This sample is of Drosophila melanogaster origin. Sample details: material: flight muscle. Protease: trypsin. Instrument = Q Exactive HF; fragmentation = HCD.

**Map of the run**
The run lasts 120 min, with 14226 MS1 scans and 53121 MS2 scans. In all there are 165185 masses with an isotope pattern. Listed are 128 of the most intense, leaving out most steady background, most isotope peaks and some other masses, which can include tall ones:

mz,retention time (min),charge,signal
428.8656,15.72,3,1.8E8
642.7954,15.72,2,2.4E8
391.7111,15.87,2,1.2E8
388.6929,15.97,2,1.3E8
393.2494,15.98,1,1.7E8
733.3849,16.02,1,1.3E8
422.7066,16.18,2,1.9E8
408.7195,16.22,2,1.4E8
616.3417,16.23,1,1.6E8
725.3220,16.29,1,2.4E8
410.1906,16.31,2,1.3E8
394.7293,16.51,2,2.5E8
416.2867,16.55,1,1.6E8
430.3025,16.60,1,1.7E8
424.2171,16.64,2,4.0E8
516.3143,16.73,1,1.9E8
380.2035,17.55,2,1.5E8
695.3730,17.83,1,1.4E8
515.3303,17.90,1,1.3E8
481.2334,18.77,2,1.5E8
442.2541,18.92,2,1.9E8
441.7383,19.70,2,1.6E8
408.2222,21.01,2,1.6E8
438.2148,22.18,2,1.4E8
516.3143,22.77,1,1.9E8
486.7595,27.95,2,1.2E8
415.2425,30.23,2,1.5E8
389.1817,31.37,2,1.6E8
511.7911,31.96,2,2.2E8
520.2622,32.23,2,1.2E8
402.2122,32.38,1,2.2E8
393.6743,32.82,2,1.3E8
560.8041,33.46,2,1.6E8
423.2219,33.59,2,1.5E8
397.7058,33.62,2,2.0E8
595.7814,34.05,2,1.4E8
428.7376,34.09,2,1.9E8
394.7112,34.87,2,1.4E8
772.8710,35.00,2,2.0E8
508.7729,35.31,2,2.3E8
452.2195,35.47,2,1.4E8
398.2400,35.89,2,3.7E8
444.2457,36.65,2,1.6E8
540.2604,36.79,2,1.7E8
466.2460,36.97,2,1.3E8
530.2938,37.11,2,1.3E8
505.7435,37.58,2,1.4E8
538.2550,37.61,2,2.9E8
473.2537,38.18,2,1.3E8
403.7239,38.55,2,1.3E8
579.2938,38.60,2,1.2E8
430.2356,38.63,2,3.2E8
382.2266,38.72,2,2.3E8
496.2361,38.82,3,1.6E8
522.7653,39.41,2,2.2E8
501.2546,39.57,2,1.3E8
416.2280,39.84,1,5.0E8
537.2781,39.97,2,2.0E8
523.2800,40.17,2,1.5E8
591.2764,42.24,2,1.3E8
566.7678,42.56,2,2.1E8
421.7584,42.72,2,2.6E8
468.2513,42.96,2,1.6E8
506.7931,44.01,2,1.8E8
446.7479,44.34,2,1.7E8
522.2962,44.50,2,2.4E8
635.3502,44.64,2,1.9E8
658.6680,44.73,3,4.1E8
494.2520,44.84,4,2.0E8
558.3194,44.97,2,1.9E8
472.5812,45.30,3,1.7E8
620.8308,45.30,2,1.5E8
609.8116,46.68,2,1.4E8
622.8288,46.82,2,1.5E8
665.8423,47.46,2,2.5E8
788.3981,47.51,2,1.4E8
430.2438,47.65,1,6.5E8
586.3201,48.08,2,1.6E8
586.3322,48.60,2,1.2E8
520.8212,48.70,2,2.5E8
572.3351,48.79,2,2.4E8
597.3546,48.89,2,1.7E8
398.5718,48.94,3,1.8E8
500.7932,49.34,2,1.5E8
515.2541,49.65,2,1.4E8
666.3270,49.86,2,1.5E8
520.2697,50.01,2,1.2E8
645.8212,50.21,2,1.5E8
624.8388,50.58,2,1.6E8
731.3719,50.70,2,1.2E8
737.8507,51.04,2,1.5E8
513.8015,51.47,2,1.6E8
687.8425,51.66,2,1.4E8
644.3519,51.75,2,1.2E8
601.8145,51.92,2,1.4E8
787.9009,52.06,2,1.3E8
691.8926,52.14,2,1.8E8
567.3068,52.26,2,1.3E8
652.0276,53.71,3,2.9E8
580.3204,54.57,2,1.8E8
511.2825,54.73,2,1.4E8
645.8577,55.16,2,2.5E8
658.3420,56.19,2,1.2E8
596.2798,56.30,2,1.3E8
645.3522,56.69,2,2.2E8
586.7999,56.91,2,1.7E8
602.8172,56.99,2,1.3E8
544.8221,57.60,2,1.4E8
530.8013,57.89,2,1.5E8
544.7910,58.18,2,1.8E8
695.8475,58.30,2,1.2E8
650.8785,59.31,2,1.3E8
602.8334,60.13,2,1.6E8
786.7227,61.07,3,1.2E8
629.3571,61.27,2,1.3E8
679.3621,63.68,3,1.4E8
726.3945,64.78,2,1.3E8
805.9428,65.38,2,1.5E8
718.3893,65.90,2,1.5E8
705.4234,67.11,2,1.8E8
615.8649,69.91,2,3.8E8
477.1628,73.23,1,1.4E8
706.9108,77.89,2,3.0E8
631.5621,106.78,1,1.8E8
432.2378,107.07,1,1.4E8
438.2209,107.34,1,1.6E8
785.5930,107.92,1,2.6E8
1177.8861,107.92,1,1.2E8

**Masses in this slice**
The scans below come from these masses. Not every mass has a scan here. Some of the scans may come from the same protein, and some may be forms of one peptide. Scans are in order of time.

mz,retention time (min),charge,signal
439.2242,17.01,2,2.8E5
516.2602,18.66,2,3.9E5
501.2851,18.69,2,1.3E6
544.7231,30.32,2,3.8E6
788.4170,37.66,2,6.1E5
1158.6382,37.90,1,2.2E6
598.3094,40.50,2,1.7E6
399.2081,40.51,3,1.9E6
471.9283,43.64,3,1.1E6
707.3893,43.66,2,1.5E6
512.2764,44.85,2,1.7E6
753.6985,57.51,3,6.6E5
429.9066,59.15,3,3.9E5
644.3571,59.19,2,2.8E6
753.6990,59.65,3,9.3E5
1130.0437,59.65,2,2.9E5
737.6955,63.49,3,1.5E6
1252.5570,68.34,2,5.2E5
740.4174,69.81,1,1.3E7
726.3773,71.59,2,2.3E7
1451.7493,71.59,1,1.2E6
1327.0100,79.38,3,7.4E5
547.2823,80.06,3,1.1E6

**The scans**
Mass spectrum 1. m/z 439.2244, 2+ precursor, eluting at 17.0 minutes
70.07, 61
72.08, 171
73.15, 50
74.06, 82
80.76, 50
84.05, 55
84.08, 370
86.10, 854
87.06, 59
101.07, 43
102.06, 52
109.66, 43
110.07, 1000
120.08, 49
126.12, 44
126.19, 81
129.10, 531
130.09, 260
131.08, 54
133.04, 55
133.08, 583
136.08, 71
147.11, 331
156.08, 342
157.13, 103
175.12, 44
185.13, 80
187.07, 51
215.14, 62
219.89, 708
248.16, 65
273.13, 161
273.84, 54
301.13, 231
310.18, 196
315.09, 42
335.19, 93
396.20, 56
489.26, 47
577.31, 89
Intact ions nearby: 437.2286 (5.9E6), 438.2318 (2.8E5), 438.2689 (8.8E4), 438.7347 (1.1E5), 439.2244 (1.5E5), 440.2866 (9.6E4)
Putative IDs:
  HYIESTK	possible
Source protein: Pre-mRNA-processing factor 39 (Prp39, Q7KRW8), if the peptide is right
Matched peaks:
mz,ion
74.06,imm T
84.05,imm E-H2O
84.08,imm K-NH3
86.10,imm L/I
102.06,imm E
110.07,imm H
129.10,y1-H2O+
130.09,y1-NH3+
136.08,imm Y
147.11,y1+
248.16,y2+
273.13,a2+
301.13,b2+
335.19,y3+
396.20,b3-H2O+
577.31,y5+

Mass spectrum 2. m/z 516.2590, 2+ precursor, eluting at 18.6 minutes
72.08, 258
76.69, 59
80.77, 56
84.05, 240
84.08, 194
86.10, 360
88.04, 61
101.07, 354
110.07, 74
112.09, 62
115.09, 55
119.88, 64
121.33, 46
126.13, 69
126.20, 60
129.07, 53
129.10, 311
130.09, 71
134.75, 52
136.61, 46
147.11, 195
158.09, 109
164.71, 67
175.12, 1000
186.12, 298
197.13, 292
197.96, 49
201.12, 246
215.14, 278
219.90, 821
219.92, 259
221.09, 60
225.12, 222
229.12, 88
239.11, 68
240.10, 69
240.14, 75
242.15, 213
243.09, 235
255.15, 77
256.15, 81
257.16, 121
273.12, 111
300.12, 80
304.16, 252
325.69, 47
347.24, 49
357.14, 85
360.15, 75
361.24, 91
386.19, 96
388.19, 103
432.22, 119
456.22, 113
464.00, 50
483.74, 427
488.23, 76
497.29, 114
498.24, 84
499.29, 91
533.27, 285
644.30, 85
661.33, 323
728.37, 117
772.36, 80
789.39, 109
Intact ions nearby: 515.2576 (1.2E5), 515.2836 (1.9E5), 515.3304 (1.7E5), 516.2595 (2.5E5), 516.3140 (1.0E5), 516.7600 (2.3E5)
Putative IDs:
  ELQQTQER	confident
Source protein: Serine/threonine-protein kinase Genghis Khan (gek, Q9W1B0)
Matched peaks:
mz,ion
84.05,imm E-H2O
86.10,imm L/I
101.07,imm Q
112.09,imm R-NH3
158.09,y1-NH3+
175.12,y1+
215.14,a2+
225.12,b2-H2O+
304.16,y2+
386.19,y6-H2O++
432.22,y3+
533.27,y4+
644.30,y5-NH3+
661.33,y5+
772.36,y6-NH3+
789.39,y6+

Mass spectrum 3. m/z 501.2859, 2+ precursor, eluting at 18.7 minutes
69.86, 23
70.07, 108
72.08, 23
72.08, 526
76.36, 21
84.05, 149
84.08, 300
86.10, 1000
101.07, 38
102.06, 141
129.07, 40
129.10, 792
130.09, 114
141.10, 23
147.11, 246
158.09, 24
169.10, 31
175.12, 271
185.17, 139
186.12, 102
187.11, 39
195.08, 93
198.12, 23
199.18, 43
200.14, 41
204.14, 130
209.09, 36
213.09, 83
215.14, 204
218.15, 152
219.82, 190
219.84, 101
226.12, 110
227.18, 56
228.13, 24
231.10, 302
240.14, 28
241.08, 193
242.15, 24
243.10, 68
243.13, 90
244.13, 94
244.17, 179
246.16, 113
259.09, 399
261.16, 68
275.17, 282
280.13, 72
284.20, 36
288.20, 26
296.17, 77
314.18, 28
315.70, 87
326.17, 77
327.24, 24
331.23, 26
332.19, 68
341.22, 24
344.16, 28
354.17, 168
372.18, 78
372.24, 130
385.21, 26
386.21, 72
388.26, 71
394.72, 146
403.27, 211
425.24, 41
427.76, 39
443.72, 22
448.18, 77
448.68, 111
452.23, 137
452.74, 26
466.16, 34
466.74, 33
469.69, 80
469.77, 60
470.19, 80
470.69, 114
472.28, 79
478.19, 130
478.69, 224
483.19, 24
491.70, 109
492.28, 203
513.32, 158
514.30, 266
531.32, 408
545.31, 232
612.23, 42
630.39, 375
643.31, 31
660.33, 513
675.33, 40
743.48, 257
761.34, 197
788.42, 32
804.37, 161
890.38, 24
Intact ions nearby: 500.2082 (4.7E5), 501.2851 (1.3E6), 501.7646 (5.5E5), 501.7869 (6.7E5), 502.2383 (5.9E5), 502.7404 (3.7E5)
Putative IDs:
  EELVQK[+57.0215]AK	likely
Source protein: 14-3-3 protein zeta (14-3-3zeta, P29310), if the peptide is right
Matched peaks:
mz,ion
72.08,imm V
84.05,imm E-H2O
84.08,imm K-NH3
86.10,imm L/I
101.07,imm Q
102.06,a1+
129.10,y1-H2O+
130.09,y1-NH3+
147.11,y1+
200.14,y2-H2O+
215.14,internal EL-CO
218.15,y2+
228.13,internal VQ
231.10,a2+
241.08,b2-H2O+
243.13,internal EL
259.09,b2+
314.18,internal QK[+57.0215]
315.70,y5++
341.22,internal LVQ
354.17,b3-H2O+
372.18,b3+
372.24,y6++
403.27,y3+
427.76,y7-H2O++
492.28,parent-H2O++
513.32,y4-H2O+
514.30,y4-NH3+
531.32,y4+
630.39,y5+
743.48,y6+

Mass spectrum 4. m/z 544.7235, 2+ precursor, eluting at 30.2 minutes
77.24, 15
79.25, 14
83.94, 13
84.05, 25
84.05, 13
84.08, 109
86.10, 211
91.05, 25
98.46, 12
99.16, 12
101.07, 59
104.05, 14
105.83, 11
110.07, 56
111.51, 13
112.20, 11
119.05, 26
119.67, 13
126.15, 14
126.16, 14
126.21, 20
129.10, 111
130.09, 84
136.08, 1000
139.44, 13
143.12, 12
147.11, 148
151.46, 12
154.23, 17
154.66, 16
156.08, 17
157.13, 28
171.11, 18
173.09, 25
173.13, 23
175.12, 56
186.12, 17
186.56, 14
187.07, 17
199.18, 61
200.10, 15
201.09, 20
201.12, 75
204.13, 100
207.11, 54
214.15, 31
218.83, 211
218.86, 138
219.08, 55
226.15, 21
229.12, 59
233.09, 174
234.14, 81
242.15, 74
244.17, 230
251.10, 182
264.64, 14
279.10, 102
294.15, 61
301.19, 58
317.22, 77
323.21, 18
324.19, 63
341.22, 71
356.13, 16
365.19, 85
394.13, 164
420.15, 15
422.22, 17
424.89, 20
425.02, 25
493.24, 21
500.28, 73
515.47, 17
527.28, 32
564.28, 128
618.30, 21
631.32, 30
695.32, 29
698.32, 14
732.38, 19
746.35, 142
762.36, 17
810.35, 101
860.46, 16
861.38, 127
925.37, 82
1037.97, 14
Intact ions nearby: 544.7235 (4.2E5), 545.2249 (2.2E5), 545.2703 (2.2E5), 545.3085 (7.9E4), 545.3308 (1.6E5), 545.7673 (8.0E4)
Putative IDs:
  YDDMAQAM[+15.9949]K	confident
Source protein: 14-3-3 protein zeta (14-3-3zeta, P29310)
Matched peaks:
mz,ion
84.05,imm Q-NH3
84.08,imm K-NH3
101.07,imm Q
104.05,imm M
129.10,y1-H2O+
130.09,y1-NH3+
136.08,imm Y
147.11,y1+
251.10,a2+
279.10,b2+
294.15,y2+
301.19,y3-CH4SO+
365.19,y3+
394.13,b3+
493.24,y4+
500.28,y5-CH4SO+
564.28,y5+
631.32,y6-CH4SO+
695.32,y6+
746.35,y7-CH4SO+
810.35,y7+
861.38,y8-CH4SO+
925.37,y8+

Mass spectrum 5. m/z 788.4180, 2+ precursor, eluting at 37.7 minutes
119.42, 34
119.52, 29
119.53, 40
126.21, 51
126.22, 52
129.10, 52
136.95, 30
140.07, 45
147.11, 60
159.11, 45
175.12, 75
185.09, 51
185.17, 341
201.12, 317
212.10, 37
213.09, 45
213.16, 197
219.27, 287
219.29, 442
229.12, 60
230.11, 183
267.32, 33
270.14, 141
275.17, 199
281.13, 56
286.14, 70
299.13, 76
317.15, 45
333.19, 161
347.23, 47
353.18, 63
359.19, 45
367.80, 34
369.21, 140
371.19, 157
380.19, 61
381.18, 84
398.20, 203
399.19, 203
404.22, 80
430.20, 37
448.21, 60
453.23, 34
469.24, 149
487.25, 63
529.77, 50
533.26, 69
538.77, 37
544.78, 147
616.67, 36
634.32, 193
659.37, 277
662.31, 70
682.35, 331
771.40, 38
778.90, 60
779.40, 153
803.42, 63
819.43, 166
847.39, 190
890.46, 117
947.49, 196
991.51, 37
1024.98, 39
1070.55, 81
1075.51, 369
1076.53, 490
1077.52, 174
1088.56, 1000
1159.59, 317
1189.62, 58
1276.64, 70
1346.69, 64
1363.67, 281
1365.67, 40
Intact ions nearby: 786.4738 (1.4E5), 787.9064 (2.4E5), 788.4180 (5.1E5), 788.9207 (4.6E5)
Putative IDs:
  VISSIEQK[+57.0215]TEASAR	probable
Source protein: 14-3-3 protein zeta (14-3-3zeta, P29310)
Matched peaks:
mz,ion
175.12,y1+
185.17,a2+
212.10,internal ASA-H2O
213.16,b2+
230.11,internal ASA
333.19,y3+
353.18,internal IEQ-H2O
369.21,b4-H2O+
371.19,internal IEQ
404.22,y4+
487.25,internal K[+57.0215]TEA
529.77,y9-H2O++
533.26,y5+
538.77,y9++
634.32,y6+
682.35,y12++
819.43,y7+
947.49,y8+
1076.53,y9+
1189.62,y10+
1276.64,y11+
1363.67,y12+

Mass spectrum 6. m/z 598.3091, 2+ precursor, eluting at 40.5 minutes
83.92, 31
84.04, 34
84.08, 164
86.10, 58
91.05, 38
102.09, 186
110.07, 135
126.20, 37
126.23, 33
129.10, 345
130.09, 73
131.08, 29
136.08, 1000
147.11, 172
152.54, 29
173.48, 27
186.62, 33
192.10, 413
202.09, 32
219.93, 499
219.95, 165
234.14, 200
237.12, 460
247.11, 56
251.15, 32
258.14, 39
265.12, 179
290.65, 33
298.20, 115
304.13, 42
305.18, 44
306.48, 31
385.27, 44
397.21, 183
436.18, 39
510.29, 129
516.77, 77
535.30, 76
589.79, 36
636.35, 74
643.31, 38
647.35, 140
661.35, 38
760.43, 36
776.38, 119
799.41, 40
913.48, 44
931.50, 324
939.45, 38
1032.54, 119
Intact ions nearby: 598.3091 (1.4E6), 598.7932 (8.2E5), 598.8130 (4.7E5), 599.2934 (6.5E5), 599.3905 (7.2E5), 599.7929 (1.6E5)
Putative IDs:
  YTGNLHLYSK	confident
Source protein: Dolichyl-diphosphooligosaccharide--protein glycosyltransferase subunit 1 (CG33303-RA, R9S0M5)
Matched peaks:
mz,ion
84.08,imm K-NH3
86.10,imm L/I
110.07,imm H
129.10,y1-H2O+
130.09,y1-NH3+
136.08,imm Y
147.11,y1+
234.14,y2+
237.12,a2+
247.11,b2-H2O+
251.15,internal LH
265.12,b2+
304.13,b3-H2O+
397.21,y3+
436.18,b4+
510.29,y4+
516.77,y9++
589.79,parent-NH3++
647.35,y5+
760.43,y6+
799.41,b7+
913.48,y8-H2O+
931.50,y8+
1032.54,y9+

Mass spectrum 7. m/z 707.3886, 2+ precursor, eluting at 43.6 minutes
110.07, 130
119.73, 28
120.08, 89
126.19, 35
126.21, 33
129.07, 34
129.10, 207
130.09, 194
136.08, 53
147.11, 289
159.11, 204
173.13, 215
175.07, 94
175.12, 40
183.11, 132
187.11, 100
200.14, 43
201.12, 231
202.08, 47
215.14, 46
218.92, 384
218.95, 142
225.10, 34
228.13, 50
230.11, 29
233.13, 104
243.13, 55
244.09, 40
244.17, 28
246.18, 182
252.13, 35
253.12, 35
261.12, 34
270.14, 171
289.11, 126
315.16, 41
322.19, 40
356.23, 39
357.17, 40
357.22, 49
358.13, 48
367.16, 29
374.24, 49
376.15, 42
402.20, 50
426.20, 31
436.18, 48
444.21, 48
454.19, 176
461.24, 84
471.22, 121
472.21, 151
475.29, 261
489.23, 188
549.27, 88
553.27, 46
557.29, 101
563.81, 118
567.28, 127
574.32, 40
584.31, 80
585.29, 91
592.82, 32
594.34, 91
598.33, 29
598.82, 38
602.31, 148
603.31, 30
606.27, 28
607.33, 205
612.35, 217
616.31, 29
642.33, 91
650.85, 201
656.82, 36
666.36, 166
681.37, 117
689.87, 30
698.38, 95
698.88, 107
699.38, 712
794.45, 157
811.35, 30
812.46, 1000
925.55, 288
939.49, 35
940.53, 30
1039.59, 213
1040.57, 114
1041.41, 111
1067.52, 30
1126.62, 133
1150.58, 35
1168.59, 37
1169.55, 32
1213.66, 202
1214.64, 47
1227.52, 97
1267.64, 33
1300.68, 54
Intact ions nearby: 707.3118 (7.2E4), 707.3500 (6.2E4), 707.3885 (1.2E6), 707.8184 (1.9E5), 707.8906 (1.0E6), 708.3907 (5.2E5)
Putative IDs:
  LSSSNILSHTQVK	confident
Source protein: Dolichyl-diphosphooligosaccharide--protein glycosyltransferase subunit 1 (CG33303-RA, R9S0M5)
Matched peaks:
mz,ion
110.07,imm H
129.10,y1-H2O+
130.09,y1-NH3+
147.11,y1+
173.13,a2+
175.07,internal SS
183.11,b2-H2O+
200.14,internal NI-CO
201.12,b2+
202.08,internal SN
225.10,internal SH
228.13,internal NI
230.11,internal TQ
246.18,y2+
270.14,b3-H2O+
289.11,internal SSN
315.16,internal SNI
356.23,y3-H2O+
357.17,b4-H2O+
357.22,y3-NH3+
374.24,y3+
376.15,internal SSSN
402.20,internal SSNI
461.24,b9-H2O++
471.22,b5-H2O+
472.21,b5-NH3+
475.29,y4+
489.23,b5+
563.81,y10++
574.32,a6+
584.31,b6-H2O+
585.29,b6-NH3+
594.34,y5-H2O+
598.33,y11-H2O++
598.82,y11-NH3++
602.31,b6+
607.33,y11++
612.35,y5+
642.33,y12-NH3++
650.85,y12++
681.37,y6-H2O+
698.38,parent-H2O++
698.88,parent-NH3++
699.38,y6+
794.45,y7-H2O+
812.46,y7+
925.55,y8+
939.49,b9+
1039.59,y9+
1126.62,y10+
1150.58,b11-H2O+
1168.59,b11+
1213.66,y11+
1300.68,y12+

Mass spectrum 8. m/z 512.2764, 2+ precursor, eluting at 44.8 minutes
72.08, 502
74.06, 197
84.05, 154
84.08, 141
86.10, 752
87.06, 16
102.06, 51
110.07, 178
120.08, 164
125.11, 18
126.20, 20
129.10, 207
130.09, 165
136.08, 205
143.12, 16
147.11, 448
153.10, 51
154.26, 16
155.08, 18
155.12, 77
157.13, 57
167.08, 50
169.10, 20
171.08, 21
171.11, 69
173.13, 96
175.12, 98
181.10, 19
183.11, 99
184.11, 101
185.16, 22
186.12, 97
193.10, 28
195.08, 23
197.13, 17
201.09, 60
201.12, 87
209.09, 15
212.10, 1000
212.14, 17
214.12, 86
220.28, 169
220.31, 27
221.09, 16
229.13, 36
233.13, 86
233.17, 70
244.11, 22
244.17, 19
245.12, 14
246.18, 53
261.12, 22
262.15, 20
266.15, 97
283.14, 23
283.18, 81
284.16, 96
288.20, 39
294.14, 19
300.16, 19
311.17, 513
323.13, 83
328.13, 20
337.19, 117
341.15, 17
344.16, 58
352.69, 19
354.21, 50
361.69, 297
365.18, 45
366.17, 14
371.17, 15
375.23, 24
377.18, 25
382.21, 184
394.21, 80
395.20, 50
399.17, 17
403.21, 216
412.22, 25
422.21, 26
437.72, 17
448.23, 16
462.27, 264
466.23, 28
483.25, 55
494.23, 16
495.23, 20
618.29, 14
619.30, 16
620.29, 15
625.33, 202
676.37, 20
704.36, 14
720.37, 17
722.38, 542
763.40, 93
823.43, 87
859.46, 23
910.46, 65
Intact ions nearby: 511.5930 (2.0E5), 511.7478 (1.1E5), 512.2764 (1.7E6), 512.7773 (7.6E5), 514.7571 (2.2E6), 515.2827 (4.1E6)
Putative IDs:
  LSTPYSISR	confident
Source protein: Dolichyl-diphosphooligosaccharide--protein glycosyltransferase subunit 1 (CG33303-RA, R9S0M5)
Matched peaks:
mz,ion
74.06,imm T
86.10,imm L/I
136.08,imm Y
173.13,a2+
175.12,y1+
183.11,b2-H2O+
201.12,b2+
245.12,y2-NH3+
262.15,y2+
284.16,b3-H2O+
352.69,y6-H2O++
361.69,y6++
375.23,y3+
403.21,y7-H2O++
412.22,y7++
462.27,y4+
625.33,y5+
704.36,y6-H2O+
722.38,y6+
823.43,y7+
910.46,y8+

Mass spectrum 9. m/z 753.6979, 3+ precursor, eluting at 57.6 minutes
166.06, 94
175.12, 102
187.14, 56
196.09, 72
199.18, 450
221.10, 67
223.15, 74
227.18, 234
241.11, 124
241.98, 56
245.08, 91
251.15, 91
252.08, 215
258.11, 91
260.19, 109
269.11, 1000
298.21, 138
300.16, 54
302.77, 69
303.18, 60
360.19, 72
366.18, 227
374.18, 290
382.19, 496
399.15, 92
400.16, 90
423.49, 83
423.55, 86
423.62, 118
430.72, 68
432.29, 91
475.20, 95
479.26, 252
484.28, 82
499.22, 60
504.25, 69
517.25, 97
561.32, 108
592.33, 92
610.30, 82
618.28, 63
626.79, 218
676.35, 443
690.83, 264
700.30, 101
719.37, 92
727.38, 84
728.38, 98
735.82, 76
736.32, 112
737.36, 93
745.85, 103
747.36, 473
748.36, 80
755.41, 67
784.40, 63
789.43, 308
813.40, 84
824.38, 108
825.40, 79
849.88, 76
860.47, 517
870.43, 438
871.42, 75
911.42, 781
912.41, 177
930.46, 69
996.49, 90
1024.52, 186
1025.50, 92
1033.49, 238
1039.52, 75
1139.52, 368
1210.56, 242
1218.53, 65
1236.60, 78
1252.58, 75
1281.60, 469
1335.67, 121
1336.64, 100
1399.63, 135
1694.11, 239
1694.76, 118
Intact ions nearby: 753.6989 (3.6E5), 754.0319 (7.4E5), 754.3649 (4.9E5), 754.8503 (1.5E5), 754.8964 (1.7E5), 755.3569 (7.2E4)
Putative IDs:
  MHLIDHIYDNM[+15.9949]AIDEATIK	confident
Source protein: Dolichyl-diphosphooligosaccharide--protein glycosyltransferase subunit 1 (CG33303-RA, R9S0M5)
Matched peaks:
mz,ion
241.11,a2+
260.19,y2+
269.11,b2+
300.16,internal AID
366.18,internal IDH
374.18,b6++
382.19,b3+
430.72,b7++
432.29,y4+
479.26,internal HLID
504.25,y9++
561.32,y5+
610.30,b5+
618.28,b10-NH3++
626.79,b10++
676.35,y6+
700.30,b11++
735.82,b12++
736.32,b12++ 13C
747.36,b6+
748.36,y13-NH3++
789.43,y7+
825.40,y14++
849.88,b14++
860.47,y8+
930.46,y16-H2O++
1236.60,y11+
1252.58,b10+
1399.63,b11+
Probably co-isolated: LIAADISSSFAEQR (2+, m/z 754.39): y1+ 175.12, b2+ 227.18, b3+ 298.21, y2+ 303.18, b5+ 484.28, y6+ 737.36, y7+ 824.38, y8+ 911.42, y10+ 1139.52, y11+ 1210.56, y12+ 1281.60

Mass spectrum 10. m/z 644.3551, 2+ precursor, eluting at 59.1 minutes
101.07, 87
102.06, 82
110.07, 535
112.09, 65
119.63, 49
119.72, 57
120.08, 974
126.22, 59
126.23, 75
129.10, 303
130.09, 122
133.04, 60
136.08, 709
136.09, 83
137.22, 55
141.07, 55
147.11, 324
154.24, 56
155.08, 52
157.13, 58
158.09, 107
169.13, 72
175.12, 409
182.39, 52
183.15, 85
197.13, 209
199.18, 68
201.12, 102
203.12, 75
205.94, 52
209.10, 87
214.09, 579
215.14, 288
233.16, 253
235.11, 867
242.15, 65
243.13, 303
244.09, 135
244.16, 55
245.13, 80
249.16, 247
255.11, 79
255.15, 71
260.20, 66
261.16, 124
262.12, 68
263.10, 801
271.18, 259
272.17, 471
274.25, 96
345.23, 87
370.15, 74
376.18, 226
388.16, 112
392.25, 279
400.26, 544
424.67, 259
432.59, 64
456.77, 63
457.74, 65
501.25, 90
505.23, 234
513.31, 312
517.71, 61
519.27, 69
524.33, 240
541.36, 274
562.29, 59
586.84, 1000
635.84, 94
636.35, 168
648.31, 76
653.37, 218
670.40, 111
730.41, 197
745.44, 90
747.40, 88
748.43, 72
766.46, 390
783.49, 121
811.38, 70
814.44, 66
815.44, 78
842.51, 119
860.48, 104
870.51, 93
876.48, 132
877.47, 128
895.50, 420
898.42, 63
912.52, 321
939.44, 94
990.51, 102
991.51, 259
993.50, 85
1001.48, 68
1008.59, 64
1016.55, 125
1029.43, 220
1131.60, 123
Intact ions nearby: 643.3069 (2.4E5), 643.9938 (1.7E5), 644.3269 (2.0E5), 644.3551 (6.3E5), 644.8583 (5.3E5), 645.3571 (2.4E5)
Putative IDs:
  DFIELELRPR	confident
Source protein: Dolichyl-diphosphooligosaccharide--protein glycosyltransferase subunit 1 (CG33303-RA, R9S0M5)
Matched peaks:
mz,ion
102.06,imm E
112.09,imm R-NH3
120.08,imm F
158.09,y1-NH3+
175.12,y1+
215.14,internal IE-CO
233.16,internal FI-CO
235.11,a2+
243.13,internal IE
255.15,y2-NH3+
261.16,internal FI
263.10,b2+
272.17,y2+
376.18,b3+
392.25,y6++
456.77,y7++
505.23,b4+
513.31,y8++
524.33,y4-NH3+
541.36,y4+
586.84,y9++
635.84,parent-NH3++
653.37,y5-NH3+
670.40,y5+
766.46,y6-NH3+
783.49,y6+
895.50,y7-NH3+
912.52,y7+
1008.59,y8-NH3+
1016.55,b8+
Probably co-isolated: SYHIFYQIM[+15.9949]SGSVPGVK (3+, m/z 643.66): y1+ 147.11, b3+ 388.16, y4+ 400.26, b4+ 501.25, b5+ 648.31, y8+ 730.41, b6+ 811.38, b7+ 939.44

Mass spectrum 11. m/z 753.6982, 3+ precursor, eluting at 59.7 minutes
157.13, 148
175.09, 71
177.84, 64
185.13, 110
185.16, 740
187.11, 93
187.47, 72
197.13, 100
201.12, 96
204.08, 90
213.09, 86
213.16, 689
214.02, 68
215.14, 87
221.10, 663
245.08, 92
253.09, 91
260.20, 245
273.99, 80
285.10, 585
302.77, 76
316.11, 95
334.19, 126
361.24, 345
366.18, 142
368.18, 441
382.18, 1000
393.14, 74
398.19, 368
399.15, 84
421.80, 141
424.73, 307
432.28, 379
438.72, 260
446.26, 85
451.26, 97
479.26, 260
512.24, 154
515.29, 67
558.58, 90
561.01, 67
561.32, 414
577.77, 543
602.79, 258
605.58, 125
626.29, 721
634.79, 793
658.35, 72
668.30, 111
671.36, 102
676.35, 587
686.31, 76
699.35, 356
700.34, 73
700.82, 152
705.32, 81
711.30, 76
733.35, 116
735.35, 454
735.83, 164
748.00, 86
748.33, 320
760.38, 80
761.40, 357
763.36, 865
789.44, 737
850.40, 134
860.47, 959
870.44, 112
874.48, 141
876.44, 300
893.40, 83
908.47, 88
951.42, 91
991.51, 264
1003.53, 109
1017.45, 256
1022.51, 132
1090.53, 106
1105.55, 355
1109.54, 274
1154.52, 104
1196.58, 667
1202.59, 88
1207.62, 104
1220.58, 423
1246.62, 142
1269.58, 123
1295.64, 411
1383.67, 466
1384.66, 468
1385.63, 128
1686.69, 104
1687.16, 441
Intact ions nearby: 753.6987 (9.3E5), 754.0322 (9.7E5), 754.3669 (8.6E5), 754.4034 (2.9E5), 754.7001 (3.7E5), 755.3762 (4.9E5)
Same precursor as scan 9, but 2 min later. A modification may sit on another residue here, which would move the fragments between the two sites. The peaks in common include that scan's b12++, y2+, y4+, y5+, y6+, y7+ and y8+.
Putative IDs:
  M[+15.9949]HLIDHIYDNMAIDEATIK	confident
Source protein: Dolichyl-diphosphooligosaccharide--protein glycosyltransferase subunit 1 (CG33303-RA, R9S0M5)
Matched peaks:
mz,ion
157.13,internal AI-CO
185.13,internal AI
197.13,internal TI-H2O
215.14,internal TI
221.10,b2-CH4SO+
245.08,internal DE
253.09,internal DH
260.20,y2+
285.10,b2+
316.11,internal DEA
334.19,b3-CH4SO+
361.24,y3+
366.18,internal IDH
382.18,b6++
393.14,internal YDN
398.19,b3+
432.28,y4+
438.72,b7++
479.26,internal HLID
561.32,y5+
577.77,b9++
626.29,b5+
634.79,b10++
658.35,y6-H2O+
676.35,y6+
699.35,b6-CH4SO+
735.83,b12++
763.36,b6+
789.44,y7+
860.47,y8+
876.44,b7+
991.51,y9+
1090.53,b9-CH4SO+
1105.55,y10+
1154.52,b9+
1202.59,y11-H2O+
1220.58,y11+

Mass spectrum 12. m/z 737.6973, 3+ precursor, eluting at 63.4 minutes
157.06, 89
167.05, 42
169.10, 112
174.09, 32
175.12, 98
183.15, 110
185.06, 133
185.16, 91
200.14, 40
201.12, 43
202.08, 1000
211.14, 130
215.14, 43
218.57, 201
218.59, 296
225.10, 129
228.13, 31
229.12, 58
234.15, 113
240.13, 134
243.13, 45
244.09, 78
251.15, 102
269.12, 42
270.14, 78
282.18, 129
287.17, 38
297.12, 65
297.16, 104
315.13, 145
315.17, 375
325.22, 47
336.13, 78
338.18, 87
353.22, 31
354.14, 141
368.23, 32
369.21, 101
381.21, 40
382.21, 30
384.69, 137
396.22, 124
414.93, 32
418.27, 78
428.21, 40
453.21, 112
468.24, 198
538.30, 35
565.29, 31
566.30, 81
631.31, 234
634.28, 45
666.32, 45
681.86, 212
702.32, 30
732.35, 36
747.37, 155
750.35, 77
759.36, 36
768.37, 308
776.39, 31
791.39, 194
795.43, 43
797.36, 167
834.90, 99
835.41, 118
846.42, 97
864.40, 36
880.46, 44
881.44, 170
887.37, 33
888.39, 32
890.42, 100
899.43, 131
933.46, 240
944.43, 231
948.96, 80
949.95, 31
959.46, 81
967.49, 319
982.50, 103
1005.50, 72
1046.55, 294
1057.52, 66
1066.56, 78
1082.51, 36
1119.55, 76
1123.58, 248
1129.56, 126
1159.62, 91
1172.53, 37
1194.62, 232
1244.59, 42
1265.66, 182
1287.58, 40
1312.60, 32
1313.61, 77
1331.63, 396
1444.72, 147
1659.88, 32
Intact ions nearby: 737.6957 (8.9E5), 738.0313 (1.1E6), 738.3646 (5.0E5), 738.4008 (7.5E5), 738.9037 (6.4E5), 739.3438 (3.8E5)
Putative IDs:
  SNLVESHISDFTLHYSFSK	confident
Source protein: Dolichyl-diphosphooligosaccharide--protein glycosyltransferase subunit 1 (CG33303-RA, R9S0M5)
Matched peaks:
mz,ion
174.09,a2+
185.06,b2-NH3+
200.14,internal NL-CO
201.12,internal IS
202.08,b2+
215.14,internal TL
225.10,internal SH
228.13,internal NL
229.12,internal VE
234.15,y2+
251.15,internal HI
287.17,a3+
297.16,b3-H2O+
315.17,b3+
336.13,internal ESH-H2O
338.18,internal SHI
354.14,internal ESH
381.21,y3+
384.69,y6++
396.22,b4-H2O+
453.21,internal VESH
468.24,y4+
565.29,y9++
631.31,y5+
666.32,y11++
750.35,b7-NH3+
768.37,y6+
791.39,y13++
834.90,y14++
835.41,y14++ 13C
880.46,b8+
881.44,y7+
890.42,y15-H2O++
899.43,y15++
948.96,y16++
967.49,b9+
982.50,y8+
1005.50,y17++
1082.51,b10+
1129.56,y9+
1244.59,y10+
1312.60,b12-H2O+
1313.61,b12-NH3+
1331.63,y11+
1444.72,y12+
Probably co-isolated: LPAAGVGDMFVATVK (2+, m/z 738.40): b2+ 211.14, b3+ 282.18, b4+ 353.22, y4+ 418.27, b10+ 959.46, y10+ 1066.56, y11+ 1123.58, y12+ 1194.62, y13+ 1265.66

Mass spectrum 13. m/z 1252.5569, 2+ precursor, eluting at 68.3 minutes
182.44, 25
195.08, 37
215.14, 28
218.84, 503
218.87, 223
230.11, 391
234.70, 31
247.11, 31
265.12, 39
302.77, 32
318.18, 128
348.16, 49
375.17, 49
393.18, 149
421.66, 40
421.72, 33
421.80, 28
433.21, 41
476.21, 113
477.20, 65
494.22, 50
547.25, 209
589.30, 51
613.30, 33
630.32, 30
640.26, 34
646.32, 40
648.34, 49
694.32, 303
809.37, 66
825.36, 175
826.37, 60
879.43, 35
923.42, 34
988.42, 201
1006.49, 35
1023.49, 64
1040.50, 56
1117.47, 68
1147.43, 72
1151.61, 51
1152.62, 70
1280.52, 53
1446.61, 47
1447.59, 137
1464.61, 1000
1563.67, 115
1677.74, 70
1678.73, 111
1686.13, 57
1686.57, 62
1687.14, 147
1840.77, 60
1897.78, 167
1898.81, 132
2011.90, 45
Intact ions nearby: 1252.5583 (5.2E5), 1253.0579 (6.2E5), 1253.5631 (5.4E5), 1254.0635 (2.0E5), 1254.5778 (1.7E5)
Putative IDs:
  TQYTLGYNVPSYEYMFNDGNK	confident
Source protein: Dolichyl-diphosphooligosaccharide--protein glycosyltransferase subunit 1 (CG33303-RA, R9S0M5)
Matched peaks:
mz,ion
215.14,internal TL
230.11,b2+
247.11,internal YT-H2O
265.12,internal YT
318.18,y3+
348.16,internal PSY
375.17,b3-H2O+
393.18,b3+
433.21,y4+
476.21,b4-H2O+
477.20,b4-NH3+
494.22,b4+
547.25,y5+
589.30,b5-H2O+
640.26,internal PSYEY
646.32,b6-H2O+
694.32,y6+
809.37,b7-H2O+
825.36,y7+
923.42,b8-H2O+
988.42,y8+
1040.50,b9+
1117.47,y9+
1280.52,y10+
1446.61,y12-H2O+
1447.59,y12-NH3+
1464.61,y12+
1563.67,y13+
1677.74,y14+
1678.73,y14+ 13C
1840.77,y15+
1897.78,y16+

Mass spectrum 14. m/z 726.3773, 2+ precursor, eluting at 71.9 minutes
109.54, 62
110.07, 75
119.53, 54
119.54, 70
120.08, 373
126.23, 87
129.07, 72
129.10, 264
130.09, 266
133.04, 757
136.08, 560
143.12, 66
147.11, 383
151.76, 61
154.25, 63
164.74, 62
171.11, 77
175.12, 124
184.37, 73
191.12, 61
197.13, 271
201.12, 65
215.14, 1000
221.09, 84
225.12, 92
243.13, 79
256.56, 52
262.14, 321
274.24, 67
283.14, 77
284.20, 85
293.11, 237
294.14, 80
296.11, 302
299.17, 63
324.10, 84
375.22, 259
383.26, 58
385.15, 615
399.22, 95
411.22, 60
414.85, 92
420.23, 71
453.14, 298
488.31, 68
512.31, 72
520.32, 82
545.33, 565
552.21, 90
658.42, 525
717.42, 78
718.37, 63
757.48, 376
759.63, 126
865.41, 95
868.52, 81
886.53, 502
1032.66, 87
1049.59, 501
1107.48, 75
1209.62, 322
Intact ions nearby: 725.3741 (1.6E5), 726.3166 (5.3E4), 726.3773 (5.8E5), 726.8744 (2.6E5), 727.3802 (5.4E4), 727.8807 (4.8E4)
Putative IDs:
  EIC[+57.0215]YEVLGLLDK	confident
Source protein: 14-3-3 protein zeta (14-3-3zeta, P29310)
Matched peaks:
mz,ion
129.10,y1-H2O+
130.09,y1-NH3+
133.04,imm C(cam)
136.08,imm Y
143.12,internal LG-CO
147.11,y1+
171.11,internal LG
215.14,a2+
225.12,b2-H2O+
243.13,b2+
262.14,y2+
284.20,internal LGL
293.11,internal YE
296.11,internal C[+57.0215]Y-CO
324.10,internal C[+57.0215]Y
375.22,y3+
385.15,b3-H2O+
453.14,internal C[+57.0215]YE
488.31,y4+
545.33,y5+
552.21,internal C[+57.0215]YEV
658.42,y6+
757.48,y7+
868.52,y8-H2O+
886.53,y8+
1049.59,y9+
1209.62,y10+

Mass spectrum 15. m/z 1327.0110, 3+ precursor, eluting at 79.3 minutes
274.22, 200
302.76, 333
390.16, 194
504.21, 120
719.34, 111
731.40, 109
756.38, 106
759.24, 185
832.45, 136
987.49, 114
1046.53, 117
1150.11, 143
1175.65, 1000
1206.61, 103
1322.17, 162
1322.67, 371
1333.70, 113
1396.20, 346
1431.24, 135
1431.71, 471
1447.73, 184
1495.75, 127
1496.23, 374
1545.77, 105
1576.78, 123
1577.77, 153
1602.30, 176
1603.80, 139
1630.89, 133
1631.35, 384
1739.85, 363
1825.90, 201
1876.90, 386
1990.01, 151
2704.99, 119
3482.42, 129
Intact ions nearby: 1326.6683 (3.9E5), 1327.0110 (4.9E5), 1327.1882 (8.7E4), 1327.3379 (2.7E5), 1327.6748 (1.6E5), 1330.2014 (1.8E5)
Putative IDs:
  ITLGPYENVEAFSQEPLVIHYENSAPFVTVNTLER via the M+2 peak	possible
  ITLGPYENVEAFSQ[+0.9840]EPLVIHYENSAPFVTVNTLER via the M+1 peak	unlikely
The extra dalton could be deamidation or an isotope peak.
Source protein: Dolichyl-diphosphooligosaccharide--protein glycosyltransferase subunit 1 (CG33303-RA, R9S0M5)
Matched peaks for the first candidate:
mz,ion
390.16,internal PYE
731.40,y6+
832.45,y7+
1150.11,y20++
1175.65,y10+
1322.17,y23++
1322.67,b23++
1333.70,y12+
1431.24,y25++
1447.73,y13+
1495.75,y26++
1576.78,y14+
1602.30,y28++
1739.85,y15+
1876.90,y16+
1990.01,y17+

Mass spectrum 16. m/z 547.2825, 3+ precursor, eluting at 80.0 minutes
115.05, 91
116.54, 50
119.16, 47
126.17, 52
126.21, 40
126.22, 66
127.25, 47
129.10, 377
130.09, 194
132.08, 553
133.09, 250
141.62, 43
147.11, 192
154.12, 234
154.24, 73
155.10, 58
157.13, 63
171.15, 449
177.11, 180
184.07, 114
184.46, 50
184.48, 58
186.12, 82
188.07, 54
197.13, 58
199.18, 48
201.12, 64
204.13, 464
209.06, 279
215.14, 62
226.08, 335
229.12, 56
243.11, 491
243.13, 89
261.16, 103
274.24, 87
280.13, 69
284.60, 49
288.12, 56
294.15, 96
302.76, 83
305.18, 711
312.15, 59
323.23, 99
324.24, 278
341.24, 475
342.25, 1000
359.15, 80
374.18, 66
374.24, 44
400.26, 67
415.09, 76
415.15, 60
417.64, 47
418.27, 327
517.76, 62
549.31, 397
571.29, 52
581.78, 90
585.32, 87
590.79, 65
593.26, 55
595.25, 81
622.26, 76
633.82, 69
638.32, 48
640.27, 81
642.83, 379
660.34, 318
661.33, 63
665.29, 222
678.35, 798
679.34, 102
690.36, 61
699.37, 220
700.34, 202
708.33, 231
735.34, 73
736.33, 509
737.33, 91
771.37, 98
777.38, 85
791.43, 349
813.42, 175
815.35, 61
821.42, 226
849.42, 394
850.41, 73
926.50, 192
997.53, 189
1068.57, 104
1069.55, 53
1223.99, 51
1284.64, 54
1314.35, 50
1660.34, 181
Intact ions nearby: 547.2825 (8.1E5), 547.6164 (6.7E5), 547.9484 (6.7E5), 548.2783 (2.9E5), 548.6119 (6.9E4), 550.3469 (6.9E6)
Putative IDs: no confident match

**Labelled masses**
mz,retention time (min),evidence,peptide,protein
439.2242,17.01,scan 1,HYIESTK (uncertain),"Prp39, if the peptide is right"
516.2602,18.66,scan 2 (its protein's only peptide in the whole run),ELQQTQER,gek (rests on one peptide)
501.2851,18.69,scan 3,EELVQK[+57.0215]AK (uncertain),"14-3-3zeta, if the peptide is right"
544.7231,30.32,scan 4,YDDMAQAM[+15.9949]K,14-3-3zeta
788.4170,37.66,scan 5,VISSIEQK[+57.0215]TEASAR,14-3-3zeta
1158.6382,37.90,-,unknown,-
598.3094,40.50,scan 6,YTGNLHLYSK,Dolichyl-diphosphooligosaccharide--protein glycosyltransferase subunit 1 (R9S0M5)
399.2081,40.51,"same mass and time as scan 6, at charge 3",YTGNLHLYSK,Dolichyl-diphosphooligosaccharide--protein glycosyltransferase subunit 1 (R9S0M5)
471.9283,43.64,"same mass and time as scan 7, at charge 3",LSSSNILSHTQVK,Dolichyl-diphosphooligosaccharide--protein glycosyltransferase subunit 1 (R9S0M5)
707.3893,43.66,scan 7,LSSSNILSHTQVK,Dolichyl-diphosphooligosaccharide--protein glycosyltransferase subunit 1 (R9S0M5)
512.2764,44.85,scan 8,LSTPYSISR,Dolichyl-diphosphooligosaccharide--protein glycosyltransferase subunit 1 (R9S0M5)
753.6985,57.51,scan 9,MHLIDHIYDNM[+15.9949]AIDEATIK,Dolichyl-diphosphooligosaccharide--protein glycosyltransferase subunit 1 (R9S0M5)
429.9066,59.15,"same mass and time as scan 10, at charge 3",DFIELELRPR,Dolichyl-diphosphooligosaccharide--protein glycosyltransferase subunit 1 (R9S0M5)
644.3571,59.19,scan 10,DFIELELRPR,Dolichyl-diphosphooligosaccharide--protein glycosyltransferase subunit 1 (R9S0M5)
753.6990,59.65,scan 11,M[+15.9949]HLIDHIYDNMAIDEATIK,Dolichyl-diphosphooligosaccharide--protein glycosyltransferase subunit 1 (R9S0M5)
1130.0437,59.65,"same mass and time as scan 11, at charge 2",M[+15.9949]HLIDHIYDNMAIDEATIK,Dolichyl-diphosphooligosaccharide--protein glycosyltransferase subunit 1 (R9S0M5)
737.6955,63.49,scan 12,SNLVESHISDFTLHYSFSK,Dolichyl-diphosphooligosaccharide--protein glycosyltransferase subunit 1 (R9S0M5)
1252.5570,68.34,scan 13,TQYTLGYNVPSYEYMFNDGNK,Dolichyl-diphosphooligosaccharide--protein glycosyltransferase subunit 1 (R9S0M5)
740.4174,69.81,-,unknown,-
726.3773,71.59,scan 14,EIC[+57.0215]YEVLGLLDK,14-3-3zeta
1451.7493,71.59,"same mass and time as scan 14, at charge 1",EIC[+57.0215]YEVLGLLDK,14-3-3zeta
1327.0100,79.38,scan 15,ITLGPYENVEAFSQEPLVIHYENSAPFVTVNTLER via the M+2 peak (uncertain),Dolichyl-diphosphooligosaccharide--protein glycosyltransferase subunit 1 (R9S0M5)
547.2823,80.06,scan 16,unknown,-

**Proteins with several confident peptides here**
- Scans 4, 5 and 14: 3 peptides of 14-3-3 protein zeta (14-3-3zeta, P29310). These scans cover residues 22-30, 64-77 and 95-106 of its 248 residues. Scan 3 may belong here too.
- Scans 6, 7, 8, 9, 10, 11, 12, 13 and 15: 8 peptides of Dolichyl-diphosphooligosaccharide--protein glycosyltransferase subunit 1 (CG33303-RA, R9S0M5). These scans cover residues 150-159, 171-183, 192-226, 304-313, 322-342, 347-365, 377-385 and 408-426 of its 464 residues.